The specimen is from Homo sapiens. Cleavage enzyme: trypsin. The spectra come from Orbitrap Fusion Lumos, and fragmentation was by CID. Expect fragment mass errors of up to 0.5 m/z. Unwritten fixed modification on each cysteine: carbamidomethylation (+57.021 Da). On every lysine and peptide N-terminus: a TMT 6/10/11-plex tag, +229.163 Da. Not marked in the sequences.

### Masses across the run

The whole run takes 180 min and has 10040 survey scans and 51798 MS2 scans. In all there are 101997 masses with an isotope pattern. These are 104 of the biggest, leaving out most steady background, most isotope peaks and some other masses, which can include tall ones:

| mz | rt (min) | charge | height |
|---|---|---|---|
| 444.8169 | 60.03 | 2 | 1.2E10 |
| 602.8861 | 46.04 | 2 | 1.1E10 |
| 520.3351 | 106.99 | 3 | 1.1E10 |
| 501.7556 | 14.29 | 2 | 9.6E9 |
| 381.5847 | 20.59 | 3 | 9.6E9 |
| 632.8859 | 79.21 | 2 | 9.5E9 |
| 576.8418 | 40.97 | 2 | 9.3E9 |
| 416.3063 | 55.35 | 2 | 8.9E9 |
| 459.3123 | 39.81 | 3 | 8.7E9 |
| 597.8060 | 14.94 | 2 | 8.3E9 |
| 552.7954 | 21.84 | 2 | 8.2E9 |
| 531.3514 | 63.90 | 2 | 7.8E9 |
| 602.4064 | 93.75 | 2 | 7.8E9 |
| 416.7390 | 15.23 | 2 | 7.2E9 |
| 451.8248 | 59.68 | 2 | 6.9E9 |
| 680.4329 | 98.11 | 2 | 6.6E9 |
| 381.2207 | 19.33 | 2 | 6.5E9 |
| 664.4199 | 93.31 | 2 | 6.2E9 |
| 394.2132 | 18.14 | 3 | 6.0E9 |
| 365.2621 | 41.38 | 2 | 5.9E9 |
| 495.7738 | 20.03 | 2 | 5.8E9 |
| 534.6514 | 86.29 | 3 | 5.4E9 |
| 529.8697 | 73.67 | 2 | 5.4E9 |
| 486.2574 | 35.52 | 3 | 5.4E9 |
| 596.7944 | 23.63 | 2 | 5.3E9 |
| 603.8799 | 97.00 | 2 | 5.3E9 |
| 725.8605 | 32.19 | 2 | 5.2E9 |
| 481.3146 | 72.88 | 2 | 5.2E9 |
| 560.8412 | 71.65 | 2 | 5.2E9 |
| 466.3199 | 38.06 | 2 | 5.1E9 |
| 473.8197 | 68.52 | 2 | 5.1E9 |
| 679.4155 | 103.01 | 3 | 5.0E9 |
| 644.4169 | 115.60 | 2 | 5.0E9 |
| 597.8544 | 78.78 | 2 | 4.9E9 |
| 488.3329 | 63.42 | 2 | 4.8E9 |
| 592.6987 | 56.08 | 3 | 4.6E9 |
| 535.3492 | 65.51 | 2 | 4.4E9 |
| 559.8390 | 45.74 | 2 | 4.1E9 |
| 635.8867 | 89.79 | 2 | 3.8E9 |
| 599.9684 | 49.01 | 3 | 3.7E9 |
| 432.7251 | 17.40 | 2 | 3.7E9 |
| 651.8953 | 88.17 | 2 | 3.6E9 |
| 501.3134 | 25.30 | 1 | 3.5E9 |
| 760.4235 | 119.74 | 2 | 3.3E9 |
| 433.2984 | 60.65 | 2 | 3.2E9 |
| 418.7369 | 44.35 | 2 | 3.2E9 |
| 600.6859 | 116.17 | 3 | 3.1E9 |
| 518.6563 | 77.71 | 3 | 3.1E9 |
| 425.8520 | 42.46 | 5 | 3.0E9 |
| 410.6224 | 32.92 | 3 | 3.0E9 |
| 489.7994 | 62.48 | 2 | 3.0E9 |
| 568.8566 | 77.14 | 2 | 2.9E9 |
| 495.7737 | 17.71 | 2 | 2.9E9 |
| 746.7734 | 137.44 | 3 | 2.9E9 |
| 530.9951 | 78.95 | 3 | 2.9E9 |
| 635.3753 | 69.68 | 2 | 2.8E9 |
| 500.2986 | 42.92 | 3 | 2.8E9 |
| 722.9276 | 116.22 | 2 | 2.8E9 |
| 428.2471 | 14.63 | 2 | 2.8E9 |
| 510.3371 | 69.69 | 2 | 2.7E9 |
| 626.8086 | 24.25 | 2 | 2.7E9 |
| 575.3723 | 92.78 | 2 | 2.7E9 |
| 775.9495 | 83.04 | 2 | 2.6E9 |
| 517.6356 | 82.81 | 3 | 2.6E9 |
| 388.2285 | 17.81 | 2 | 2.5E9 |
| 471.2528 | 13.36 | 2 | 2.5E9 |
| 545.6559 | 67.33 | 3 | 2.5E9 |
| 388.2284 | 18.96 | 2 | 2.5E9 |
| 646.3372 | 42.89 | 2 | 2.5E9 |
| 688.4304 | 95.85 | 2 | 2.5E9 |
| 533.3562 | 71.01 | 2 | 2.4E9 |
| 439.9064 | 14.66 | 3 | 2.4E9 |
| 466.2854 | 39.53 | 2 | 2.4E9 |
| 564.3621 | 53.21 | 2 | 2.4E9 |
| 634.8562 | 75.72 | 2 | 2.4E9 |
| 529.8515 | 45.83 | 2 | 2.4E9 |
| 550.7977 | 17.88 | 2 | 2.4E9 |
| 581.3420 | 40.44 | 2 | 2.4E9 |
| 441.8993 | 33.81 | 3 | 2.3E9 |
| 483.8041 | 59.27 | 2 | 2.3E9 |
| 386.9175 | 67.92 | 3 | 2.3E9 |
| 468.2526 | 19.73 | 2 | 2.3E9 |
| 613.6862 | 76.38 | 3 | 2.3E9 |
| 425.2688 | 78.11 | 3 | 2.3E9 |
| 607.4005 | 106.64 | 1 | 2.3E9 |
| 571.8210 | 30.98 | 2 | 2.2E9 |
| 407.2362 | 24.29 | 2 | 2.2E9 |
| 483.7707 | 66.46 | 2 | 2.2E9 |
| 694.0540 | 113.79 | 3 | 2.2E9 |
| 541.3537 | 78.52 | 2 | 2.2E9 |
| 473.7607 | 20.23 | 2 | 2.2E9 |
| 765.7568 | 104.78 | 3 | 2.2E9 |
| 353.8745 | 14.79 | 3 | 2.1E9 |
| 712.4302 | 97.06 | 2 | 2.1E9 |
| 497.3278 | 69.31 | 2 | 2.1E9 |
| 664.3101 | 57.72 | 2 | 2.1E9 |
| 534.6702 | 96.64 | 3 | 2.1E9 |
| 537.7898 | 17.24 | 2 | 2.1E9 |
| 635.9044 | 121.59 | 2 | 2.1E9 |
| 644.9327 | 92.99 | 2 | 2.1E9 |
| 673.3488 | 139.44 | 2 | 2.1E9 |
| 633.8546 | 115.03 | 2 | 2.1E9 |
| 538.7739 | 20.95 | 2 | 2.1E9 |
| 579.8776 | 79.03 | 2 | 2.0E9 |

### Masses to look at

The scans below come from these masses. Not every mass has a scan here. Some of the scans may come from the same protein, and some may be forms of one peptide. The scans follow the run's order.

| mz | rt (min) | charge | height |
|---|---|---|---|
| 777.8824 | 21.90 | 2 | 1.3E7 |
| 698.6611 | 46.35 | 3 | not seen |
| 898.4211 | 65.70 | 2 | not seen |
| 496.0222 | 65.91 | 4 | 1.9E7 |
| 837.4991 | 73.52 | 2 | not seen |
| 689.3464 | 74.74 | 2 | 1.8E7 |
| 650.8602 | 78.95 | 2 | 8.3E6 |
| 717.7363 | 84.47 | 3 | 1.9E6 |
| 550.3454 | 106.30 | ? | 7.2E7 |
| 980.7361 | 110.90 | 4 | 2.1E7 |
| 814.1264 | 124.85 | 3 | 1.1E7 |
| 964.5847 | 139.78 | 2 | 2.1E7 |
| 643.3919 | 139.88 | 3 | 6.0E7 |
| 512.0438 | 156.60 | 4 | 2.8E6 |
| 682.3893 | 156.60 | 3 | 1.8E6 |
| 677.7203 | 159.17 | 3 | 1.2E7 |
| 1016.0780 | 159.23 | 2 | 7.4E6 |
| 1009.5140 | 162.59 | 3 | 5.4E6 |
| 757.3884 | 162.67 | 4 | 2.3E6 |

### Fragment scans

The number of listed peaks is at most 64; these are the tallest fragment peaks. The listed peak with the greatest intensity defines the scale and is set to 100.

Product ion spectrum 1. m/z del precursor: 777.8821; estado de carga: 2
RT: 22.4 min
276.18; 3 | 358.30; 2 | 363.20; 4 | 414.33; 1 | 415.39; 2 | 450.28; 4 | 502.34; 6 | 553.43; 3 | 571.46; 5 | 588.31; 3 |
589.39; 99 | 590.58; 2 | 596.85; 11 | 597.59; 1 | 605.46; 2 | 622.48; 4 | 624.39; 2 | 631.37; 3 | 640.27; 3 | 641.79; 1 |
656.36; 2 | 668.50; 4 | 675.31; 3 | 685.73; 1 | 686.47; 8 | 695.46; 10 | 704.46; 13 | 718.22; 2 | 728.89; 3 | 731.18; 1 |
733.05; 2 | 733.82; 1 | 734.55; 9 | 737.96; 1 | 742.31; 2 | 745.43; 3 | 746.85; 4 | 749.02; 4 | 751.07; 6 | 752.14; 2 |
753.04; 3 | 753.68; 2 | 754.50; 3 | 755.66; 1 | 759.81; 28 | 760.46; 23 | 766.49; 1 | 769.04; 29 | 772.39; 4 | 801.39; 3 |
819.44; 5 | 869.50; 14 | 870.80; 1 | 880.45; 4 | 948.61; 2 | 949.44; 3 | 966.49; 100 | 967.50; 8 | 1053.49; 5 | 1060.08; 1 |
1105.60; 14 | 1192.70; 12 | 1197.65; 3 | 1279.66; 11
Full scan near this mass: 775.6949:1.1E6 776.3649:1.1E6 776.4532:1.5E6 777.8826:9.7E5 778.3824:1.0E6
Putative peptide: QGSSPPPPQSSQE - 0.99
Explained peaks:
276.18  y(2)
358.30  b(1)
363.20  y(3)
450.28  y(4)
502.34  b(3)
571.46  b(4)-H2O
589.39  b(4)
590.58  b(4) isotope
668.50  b(5)-H2O
675.31  y(6)
686.47  b(5)
754.50  y(7)-H2O
755.66  y(7)-H2O isotope
769.04  parent-H2O++
772.39  y(7)
869.50  y(8)
880.45  b(7)
948.61  y(9)-H2O
949.44  y(9)-NH3
966.49  y(9)
967.50  y(9) isotope
1053.49  y(10)
1105.60  b(9)
1192.70  b(10)
1197.65  y(12)
1279.66  b(11)

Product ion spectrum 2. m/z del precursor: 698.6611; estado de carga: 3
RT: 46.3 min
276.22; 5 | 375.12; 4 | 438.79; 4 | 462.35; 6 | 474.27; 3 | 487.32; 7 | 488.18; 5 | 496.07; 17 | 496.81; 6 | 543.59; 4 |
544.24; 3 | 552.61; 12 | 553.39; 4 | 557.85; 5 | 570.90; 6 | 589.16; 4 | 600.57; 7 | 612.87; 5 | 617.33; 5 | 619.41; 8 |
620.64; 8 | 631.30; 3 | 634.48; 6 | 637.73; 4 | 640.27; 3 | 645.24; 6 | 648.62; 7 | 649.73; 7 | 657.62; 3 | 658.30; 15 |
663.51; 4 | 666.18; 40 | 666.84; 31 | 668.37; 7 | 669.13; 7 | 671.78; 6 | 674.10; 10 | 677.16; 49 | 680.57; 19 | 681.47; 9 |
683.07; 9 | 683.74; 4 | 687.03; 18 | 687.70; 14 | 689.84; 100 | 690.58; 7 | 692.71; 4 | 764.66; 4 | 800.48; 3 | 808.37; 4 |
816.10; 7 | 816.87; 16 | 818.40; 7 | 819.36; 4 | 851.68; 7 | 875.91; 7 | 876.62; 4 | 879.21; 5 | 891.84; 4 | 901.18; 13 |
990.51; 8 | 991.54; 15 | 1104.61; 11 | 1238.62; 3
Putative peptide: SQGDMQDLN(deam)GNNQSVTR - 0.35; something unlisted - 0.65
Explained peaks:
276.22  y(2)
462.35  y(4)
474.27  a(3)
496.07  y(9)++
552.61  y(10)++
617.33  b(4)
674.10  y(12)++
687.03  b(11)-H2O++
800.48  y(7)-H2O
818.40  y(7)
819.36  y(7) isotope
876.62  b(6)
901.18  b(15)-H2O++
990.51  y(9)
991.54  b(7)
1104.61  b(8)

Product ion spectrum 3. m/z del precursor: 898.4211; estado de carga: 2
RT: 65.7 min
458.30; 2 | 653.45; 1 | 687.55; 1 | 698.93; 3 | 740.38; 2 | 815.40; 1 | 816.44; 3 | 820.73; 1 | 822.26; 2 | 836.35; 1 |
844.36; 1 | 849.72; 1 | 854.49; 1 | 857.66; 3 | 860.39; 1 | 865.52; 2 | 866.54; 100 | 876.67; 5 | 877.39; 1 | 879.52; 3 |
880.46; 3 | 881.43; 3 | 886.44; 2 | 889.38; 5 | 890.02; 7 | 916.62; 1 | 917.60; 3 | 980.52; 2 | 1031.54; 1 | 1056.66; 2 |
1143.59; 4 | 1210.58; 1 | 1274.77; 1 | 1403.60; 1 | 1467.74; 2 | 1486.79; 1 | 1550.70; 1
Putative peptide: VEQTETPEMM(ox)EAR - 0.80; VEQTETPEM(ox)MEAR - 0.20
Explained peaks under the best match:
816.44  b(5)
879.52  y(7)
917.60  b(6)
1143.59  b(8)

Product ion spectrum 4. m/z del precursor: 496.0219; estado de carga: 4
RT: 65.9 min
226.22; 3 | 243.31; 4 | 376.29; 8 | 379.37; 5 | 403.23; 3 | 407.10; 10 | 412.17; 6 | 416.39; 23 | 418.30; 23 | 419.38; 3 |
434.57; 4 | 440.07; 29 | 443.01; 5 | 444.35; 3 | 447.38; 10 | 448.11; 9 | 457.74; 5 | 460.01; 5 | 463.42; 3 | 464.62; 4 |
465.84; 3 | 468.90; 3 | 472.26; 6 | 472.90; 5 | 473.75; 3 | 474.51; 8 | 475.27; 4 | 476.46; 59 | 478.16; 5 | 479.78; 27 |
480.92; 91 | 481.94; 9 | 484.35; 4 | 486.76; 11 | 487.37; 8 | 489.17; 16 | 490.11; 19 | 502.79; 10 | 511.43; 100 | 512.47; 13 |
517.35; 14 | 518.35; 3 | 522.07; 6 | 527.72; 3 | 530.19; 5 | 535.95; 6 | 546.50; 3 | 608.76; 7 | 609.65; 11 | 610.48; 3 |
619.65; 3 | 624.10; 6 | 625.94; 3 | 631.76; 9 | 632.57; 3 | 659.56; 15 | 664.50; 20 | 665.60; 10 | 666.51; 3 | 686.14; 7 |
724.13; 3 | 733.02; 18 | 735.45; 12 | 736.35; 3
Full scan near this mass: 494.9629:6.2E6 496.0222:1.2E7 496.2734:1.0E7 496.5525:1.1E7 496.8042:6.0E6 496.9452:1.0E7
Putative peptide: TWRPNHPQAFVGSVR - 0.95
Explained peaks:
418.30  y(4)
419.38  y(4) isotope
480.92  y(9)++
489.17  y(13)+++ or b(10)+++
511.43  b(6)++
517.35  y(5) or b(2)
659.56  b(9)++
664.50  y(6)
665.60  y(6) isotope
733.02  y(13)++ or b(10)++
735.45  y(7)
736.35  y(7) isotope

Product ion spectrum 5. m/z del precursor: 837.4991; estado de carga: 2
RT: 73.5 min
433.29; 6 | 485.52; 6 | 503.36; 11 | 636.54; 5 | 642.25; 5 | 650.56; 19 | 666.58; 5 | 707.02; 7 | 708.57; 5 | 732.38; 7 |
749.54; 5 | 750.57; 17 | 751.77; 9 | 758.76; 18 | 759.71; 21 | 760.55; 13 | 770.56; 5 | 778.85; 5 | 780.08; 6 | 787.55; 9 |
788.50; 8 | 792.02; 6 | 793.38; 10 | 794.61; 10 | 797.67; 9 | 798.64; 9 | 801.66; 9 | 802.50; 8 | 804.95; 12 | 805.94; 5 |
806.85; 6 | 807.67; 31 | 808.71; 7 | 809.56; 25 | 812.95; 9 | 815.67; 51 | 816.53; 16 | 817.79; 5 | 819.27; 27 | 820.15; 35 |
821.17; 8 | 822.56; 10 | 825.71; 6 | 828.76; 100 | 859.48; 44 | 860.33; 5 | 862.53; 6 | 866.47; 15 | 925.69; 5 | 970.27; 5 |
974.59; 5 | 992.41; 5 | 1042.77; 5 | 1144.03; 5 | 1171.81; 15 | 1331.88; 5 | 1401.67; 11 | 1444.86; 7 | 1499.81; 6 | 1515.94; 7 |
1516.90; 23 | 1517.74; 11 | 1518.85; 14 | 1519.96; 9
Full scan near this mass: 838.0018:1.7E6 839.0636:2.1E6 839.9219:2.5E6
Putative peptide: LKDVQEQLSR - 0.99
Explained peaks:
485.52  y(4)-H2O
503.36  y(4)
650.56  b(7)++
666.58  y(9)++
707.02  b(8)++
750.57  b(9)++
787.55  a(3)
797.67  b(3)-H2O
815.67  b(3)
816.53  b(3) isotope
828.76  parent-H2O++
859.48  y(7)
860.33  y(7) isotope
974.59  y(8)
1042.77  b(5)
1171.81  b(6)
1331.88  y(9)

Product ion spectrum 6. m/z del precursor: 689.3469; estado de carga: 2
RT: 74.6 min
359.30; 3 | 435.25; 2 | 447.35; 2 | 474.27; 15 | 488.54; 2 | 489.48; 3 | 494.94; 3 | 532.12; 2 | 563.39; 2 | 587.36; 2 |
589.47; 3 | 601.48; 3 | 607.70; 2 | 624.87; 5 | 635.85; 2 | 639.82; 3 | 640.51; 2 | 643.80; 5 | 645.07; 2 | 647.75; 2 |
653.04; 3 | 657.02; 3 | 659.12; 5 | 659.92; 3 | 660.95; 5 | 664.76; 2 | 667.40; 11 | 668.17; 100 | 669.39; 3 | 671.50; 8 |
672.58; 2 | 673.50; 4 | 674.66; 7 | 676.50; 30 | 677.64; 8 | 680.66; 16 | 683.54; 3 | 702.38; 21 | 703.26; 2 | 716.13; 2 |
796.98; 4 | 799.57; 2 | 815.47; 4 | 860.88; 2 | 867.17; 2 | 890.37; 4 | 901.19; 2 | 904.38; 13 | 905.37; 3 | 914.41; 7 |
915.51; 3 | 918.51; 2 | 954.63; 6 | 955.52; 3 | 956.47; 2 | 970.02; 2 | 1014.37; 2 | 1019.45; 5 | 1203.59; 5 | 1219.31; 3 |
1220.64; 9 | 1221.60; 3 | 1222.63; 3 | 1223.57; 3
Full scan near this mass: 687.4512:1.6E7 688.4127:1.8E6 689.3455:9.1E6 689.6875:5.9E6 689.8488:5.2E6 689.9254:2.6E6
Putative peptide: EDLDIVCER - 0.99
Explained peaks:
359.30  b(1)
474.27  b(2)
587.36  b(3)
676.50  y(5)
677.64  y(5) isotope
680.66  parent-H2O++
702.38  b(4)
703.26  b(4) isotope
815.47  b(5)
904.38  y(7)
905.37  y(7) isotope
1019.45  y(8)
1203.59  b(8)

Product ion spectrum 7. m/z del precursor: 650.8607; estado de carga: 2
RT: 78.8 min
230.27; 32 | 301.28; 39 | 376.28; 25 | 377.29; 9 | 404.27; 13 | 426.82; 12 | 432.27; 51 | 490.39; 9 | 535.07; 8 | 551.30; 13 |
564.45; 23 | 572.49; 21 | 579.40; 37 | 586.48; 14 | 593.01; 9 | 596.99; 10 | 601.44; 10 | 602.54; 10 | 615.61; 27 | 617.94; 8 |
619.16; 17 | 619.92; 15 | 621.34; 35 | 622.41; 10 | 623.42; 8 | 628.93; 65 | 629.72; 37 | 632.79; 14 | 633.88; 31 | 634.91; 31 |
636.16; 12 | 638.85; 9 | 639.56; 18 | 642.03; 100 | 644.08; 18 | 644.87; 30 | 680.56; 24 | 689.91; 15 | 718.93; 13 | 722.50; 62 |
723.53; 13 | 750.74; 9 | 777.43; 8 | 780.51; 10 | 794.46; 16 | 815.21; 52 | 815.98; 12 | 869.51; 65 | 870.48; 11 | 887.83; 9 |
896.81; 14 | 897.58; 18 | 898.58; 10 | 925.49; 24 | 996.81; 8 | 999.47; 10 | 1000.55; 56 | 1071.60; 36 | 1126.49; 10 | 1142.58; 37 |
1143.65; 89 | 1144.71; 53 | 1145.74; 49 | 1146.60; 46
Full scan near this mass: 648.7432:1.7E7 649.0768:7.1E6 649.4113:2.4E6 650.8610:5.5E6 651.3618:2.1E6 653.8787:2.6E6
Putative peptide: AMFTGGMK - 0.99
Explained peaks:
301.28  b(1)
376.28  y(1)
377.29  y(1) isotope
404.27  a(2)
432.27  b(2)
551.30  a(3)
564.45  y(3)
579.40  b(3)
621.34  y(4)
622.41  y(4) isotope
642.03  parent-H2O++
722.50  y(5)
723.53  y(5) isotope
777.43  b(6)-NH3
794.46  b(6)
869.51  y(6)
870.48  y(6) isotope
925.49  b(7)
1000.55  y(7)

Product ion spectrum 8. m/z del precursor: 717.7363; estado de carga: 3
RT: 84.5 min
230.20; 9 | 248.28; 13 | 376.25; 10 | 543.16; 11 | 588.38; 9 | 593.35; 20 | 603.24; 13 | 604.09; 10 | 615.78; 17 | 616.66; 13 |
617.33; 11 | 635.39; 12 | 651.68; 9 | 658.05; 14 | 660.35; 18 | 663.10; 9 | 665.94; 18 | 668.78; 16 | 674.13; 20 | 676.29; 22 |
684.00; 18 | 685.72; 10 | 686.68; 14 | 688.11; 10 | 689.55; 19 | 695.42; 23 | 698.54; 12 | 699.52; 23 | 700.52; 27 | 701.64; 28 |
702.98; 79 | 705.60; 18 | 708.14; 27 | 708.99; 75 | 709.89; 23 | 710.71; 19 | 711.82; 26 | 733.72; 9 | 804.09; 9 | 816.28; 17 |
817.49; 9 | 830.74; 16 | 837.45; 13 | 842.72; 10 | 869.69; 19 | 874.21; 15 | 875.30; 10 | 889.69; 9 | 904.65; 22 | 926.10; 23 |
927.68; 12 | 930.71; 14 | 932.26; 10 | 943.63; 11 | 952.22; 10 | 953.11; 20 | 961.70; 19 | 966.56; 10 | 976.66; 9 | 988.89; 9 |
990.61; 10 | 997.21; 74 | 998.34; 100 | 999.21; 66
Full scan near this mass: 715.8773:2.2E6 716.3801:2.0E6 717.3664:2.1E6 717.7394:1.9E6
Putative peptide: AIMYEETTYSKK - 0.90
Explained peaks:
376.25  y(1)
593.35  y(6)++
658.05  y(7)++
733.72  y(2)
804.09  y(9)++
837.45  b(5)
869.69  y(10)++
926.10  y(11)++
966.56  b(6) or y(4)-NH3

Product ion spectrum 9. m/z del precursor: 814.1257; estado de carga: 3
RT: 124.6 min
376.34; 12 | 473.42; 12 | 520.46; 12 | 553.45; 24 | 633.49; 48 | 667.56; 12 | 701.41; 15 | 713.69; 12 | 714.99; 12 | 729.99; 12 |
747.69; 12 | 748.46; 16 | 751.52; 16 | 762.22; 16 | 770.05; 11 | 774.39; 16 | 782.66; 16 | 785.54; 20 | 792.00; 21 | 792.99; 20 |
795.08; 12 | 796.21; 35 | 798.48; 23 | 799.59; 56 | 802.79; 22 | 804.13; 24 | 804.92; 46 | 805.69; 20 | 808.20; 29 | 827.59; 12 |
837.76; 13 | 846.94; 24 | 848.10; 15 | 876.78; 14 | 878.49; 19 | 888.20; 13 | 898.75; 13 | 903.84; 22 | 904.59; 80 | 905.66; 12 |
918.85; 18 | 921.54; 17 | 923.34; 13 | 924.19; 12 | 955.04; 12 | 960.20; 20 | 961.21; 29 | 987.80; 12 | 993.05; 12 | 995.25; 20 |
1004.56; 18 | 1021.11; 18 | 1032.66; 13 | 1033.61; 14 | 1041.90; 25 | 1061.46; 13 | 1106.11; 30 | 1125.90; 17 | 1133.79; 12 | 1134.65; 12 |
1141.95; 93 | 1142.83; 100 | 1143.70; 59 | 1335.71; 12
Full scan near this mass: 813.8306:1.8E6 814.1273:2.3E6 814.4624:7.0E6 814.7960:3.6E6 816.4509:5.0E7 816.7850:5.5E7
Putative peptide: EGGVTFTWVEKDISGK - 0.99
Explained peaks:
376.34  y(1)
473.42  b(3)
520.46  y(3)
553.45  y(6)++
633.49  y(4)
667.56  y(8)++
748.46  y(5)
808.20  parent-H2O+++
846.94  b(11)++
904.59  b(12)++
921.54  b(7)
961.21  b(13)++
1041.90  y(15)++
1335.71  b(10)

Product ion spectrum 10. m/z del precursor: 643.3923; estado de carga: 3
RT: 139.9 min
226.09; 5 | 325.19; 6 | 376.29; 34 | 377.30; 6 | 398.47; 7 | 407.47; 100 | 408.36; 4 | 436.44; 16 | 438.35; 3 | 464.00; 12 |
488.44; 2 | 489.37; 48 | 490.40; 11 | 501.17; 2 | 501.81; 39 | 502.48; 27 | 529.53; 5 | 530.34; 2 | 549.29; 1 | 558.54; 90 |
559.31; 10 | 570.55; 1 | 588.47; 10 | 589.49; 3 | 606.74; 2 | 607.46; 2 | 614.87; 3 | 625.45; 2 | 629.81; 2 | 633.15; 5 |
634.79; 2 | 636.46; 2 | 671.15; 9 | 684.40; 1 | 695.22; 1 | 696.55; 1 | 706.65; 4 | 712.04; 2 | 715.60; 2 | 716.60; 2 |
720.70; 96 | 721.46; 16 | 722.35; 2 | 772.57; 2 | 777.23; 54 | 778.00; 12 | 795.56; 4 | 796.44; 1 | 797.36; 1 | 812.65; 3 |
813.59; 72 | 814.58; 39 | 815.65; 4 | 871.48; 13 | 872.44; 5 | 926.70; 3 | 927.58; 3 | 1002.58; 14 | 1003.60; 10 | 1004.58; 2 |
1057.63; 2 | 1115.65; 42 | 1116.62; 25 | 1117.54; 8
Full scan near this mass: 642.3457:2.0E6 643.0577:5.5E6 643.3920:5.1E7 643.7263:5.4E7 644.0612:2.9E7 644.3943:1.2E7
Putative peptide: LSDGIGVMLPQVLK - 0.99
Explained peaks:
376.29  y(1)
377.30  y(1) isotope
407.47  y(5)++
436.44  b(7)++
464.00  y(6)++
489.37  y(2)
490.40  y(2) isotope
501.81  b(8)++
529.53  y(7)++
558.54  b(9)++
588.47  y(3)
589.49  y(3) isotope
671.15  b(11)++
720.70  b(12)++
777.23  b(13)++
795.56  y(5)-H2O
796.44  y(5)-H2O isotope
813.59  y(5)
814.58  y(5) isotope
871.48  b(7)
872.44  b(7) isotope
926.70  y(6)
1002.58  b(8)
1003.60  b(8) isotope
1057.63  y(7)
1115.65  b(9)
1116.62  b(9) isotope

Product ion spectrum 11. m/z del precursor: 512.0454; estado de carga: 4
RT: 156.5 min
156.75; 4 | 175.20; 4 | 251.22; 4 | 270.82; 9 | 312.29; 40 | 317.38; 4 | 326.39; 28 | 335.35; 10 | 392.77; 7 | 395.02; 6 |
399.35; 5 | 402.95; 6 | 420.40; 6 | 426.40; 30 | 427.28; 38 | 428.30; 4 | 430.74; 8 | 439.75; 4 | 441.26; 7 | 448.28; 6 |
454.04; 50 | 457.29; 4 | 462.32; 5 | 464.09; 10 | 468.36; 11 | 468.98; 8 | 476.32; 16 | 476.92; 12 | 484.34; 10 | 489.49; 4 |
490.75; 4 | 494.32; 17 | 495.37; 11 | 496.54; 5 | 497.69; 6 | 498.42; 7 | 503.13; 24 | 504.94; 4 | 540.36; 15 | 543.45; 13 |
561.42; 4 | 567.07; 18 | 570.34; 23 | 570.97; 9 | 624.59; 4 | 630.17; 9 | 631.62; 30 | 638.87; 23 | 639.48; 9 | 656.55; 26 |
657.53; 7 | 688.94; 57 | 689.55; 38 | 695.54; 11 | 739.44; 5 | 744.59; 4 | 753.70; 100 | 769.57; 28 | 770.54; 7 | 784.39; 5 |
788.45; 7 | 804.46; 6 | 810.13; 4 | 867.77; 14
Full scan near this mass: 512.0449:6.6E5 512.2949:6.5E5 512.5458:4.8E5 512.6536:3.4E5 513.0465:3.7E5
Putative peptide: ISLLLHLLEDELDHR - 0.99
Explained peaks:
156.75  y(2)++
175.20  y(1)
270.82  y(4)++
312.29  y(2)
335.35  y(5)++
392.77  y(6)++
426.40  y(10)+++
427.28  y(3)
428.30  y(3) isotope
454.04  b(6)++
457.29  y(7)++
464.09  y(11)+++
540.36  y(4)
543.45  b(3)
567.07  b(8)++
570.34  y(9)++
631.62  b(9)++
638.87  y(10)++
656.55  b(4)
657.53  b(4) isotope
688.94  b(10)++
695.54  y(11)++
753.70  b(11)++
769.57  b(5)
770.54  b(5) isotope
784.39  y(6)
810.13  b(12)++
867.77  b(13)++

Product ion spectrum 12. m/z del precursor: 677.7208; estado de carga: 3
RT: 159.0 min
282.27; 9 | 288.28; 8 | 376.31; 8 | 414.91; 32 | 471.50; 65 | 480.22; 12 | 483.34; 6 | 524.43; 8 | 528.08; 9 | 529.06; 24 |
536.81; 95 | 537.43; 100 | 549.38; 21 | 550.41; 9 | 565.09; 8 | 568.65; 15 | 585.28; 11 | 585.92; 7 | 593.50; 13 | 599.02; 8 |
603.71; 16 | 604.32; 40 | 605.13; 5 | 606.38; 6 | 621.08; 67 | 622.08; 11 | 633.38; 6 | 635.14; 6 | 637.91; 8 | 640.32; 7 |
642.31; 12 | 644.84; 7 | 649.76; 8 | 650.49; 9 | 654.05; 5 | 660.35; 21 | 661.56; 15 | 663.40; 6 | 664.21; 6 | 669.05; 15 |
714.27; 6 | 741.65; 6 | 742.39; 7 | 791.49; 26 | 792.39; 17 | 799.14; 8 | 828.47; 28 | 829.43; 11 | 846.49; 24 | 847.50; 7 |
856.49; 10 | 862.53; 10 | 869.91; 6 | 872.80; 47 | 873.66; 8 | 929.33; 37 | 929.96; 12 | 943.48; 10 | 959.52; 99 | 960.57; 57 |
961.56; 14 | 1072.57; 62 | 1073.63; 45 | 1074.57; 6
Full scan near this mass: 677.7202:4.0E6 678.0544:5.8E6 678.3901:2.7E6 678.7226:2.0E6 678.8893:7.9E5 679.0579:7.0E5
Putative peptide: LCELTIPLAIENFLR - 0.90
Explained peaks:
288.28  y(2)
529.06  b(7)++
536.81  y(9)++
549.38  y(4)
550.41  y(4) isotope
585.28  b(8)++
593.50  y(10)++
604.32  a(3)
621.08  b(9)++
660.35  y(5)-H2O
791.49  y(6)
792.39  y(6) isotope
799.14  b(12)++
828.47  b(5)-H2O
829.43  b(5)-H2O isotope
846.49  b(5)
847.50  b(5) isotope
862.53  y(7)
872.80  b(13)++
929.33  b(14)++
959.52  b(6)
960.57  b(6) isotope
1072.57  y(9)
1073.63  y(9) isotope

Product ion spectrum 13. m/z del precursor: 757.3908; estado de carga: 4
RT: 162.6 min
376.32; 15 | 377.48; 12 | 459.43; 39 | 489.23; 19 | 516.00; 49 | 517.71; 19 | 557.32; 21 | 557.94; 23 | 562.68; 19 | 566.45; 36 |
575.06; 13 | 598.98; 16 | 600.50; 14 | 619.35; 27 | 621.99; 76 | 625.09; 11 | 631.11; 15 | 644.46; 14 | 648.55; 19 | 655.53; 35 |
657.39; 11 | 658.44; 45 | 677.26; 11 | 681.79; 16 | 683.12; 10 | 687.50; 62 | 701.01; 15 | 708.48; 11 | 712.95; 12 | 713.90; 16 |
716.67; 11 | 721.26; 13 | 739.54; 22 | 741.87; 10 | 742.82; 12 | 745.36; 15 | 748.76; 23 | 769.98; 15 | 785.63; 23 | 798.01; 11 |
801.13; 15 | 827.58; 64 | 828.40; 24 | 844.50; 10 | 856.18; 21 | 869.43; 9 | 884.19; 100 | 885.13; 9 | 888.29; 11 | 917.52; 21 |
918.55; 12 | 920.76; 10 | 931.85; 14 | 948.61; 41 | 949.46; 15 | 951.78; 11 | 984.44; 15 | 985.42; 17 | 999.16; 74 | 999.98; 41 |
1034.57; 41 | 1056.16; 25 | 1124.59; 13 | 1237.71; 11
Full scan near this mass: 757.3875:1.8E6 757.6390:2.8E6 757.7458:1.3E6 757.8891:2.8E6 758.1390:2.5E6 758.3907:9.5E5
Putative peptide: ALGAIVYITEIDPICALQACMDGFR - 0.99
Explained peaks:
459.43  b(7)++
516.00  b(8)++
655.53  b(5)
721.26  y(12)++
769.98  y(13)++
827.58  y(14)++
856.18  y(7)
884.19  y(15)++
917.52  b(7)
918.55  b(7) isotope
948.61  y(16)++
984.44  y(8)
999.16  y(17)++

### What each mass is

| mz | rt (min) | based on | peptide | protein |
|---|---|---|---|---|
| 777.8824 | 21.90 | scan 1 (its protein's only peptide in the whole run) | QGSSPPPPQSSQE | MARCHF6 (rests on one peptide) |
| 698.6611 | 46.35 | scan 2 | SQGDMQDLN(deam)GNNQSVTR (only a guess) | STAT3, if the peptide is right |
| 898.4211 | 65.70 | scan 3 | VEQTETPEMM(ox)EAR (site uncertain) | MSH6 |
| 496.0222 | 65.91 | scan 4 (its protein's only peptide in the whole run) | TWRPNHPQAFVGSVR | CCDC59 (rests on one peptide) |
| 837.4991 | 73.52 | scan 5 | LKDVQEQLSR | ROCK2 |
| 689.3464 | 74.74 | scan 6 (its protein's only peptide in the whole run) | EDLDIVCER | MLH1 (rests on one peptide) |
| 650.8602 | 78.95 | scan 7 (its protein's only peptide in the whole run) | AMFTGGMK | KLHL9 (or a close relative) (rests on one peptide) |
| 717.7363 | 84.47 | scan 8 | AIMYEETTYSKK | MSH6 |
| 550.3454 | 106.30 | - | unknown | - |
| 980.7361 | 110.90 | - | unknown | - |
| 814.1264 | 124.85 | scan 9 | EGGVTFTWVEKDISGK | STAT3 |
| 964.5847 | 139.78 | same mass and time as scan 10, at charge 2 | LSDGIGVMLPQVLK | MSH6 |
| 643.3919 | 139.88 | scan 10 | LSDGIGVMLPQVLK | MSH6 |
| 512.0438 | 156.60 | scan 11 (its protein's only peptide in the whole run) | ISLLLHLLEDELDHR | ZC3HC1 (rests on one peptide) |
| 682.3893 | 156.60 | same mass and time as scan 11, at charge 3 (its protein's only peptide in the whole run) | ISLLLHLLEDELDHR | ZC3HC1 (rests on one peptide) |
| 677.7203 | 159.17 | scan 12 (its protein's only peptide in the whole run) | LCELTIPLAIENFLR | GSTCD (rests on one peptide) |
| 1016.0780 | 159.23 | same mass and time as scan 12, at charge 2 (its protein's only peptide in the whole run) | LCELTIPLAIENFLR | GSTCD (rests on one peptide) |
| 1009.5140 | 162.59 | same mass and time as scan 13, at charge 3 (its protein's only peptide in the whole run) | ALGAIVYITEIDPICALQACMDGFR | AHCYL1 (rests on one peptide) |
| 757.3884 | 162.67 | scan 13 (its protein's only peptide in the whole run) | ALGAIVYITEIDPICALQACMDGFR | AHCYL1 (rests on one peptide) |

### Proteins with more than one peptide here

- Scans 3, 8 and 10: 3 peptides of DNA mismatch repair protein Msh6 (MSH6, P52701). These scans cover residues 483-495, 647-660 and 842-853 of its 1360 residues.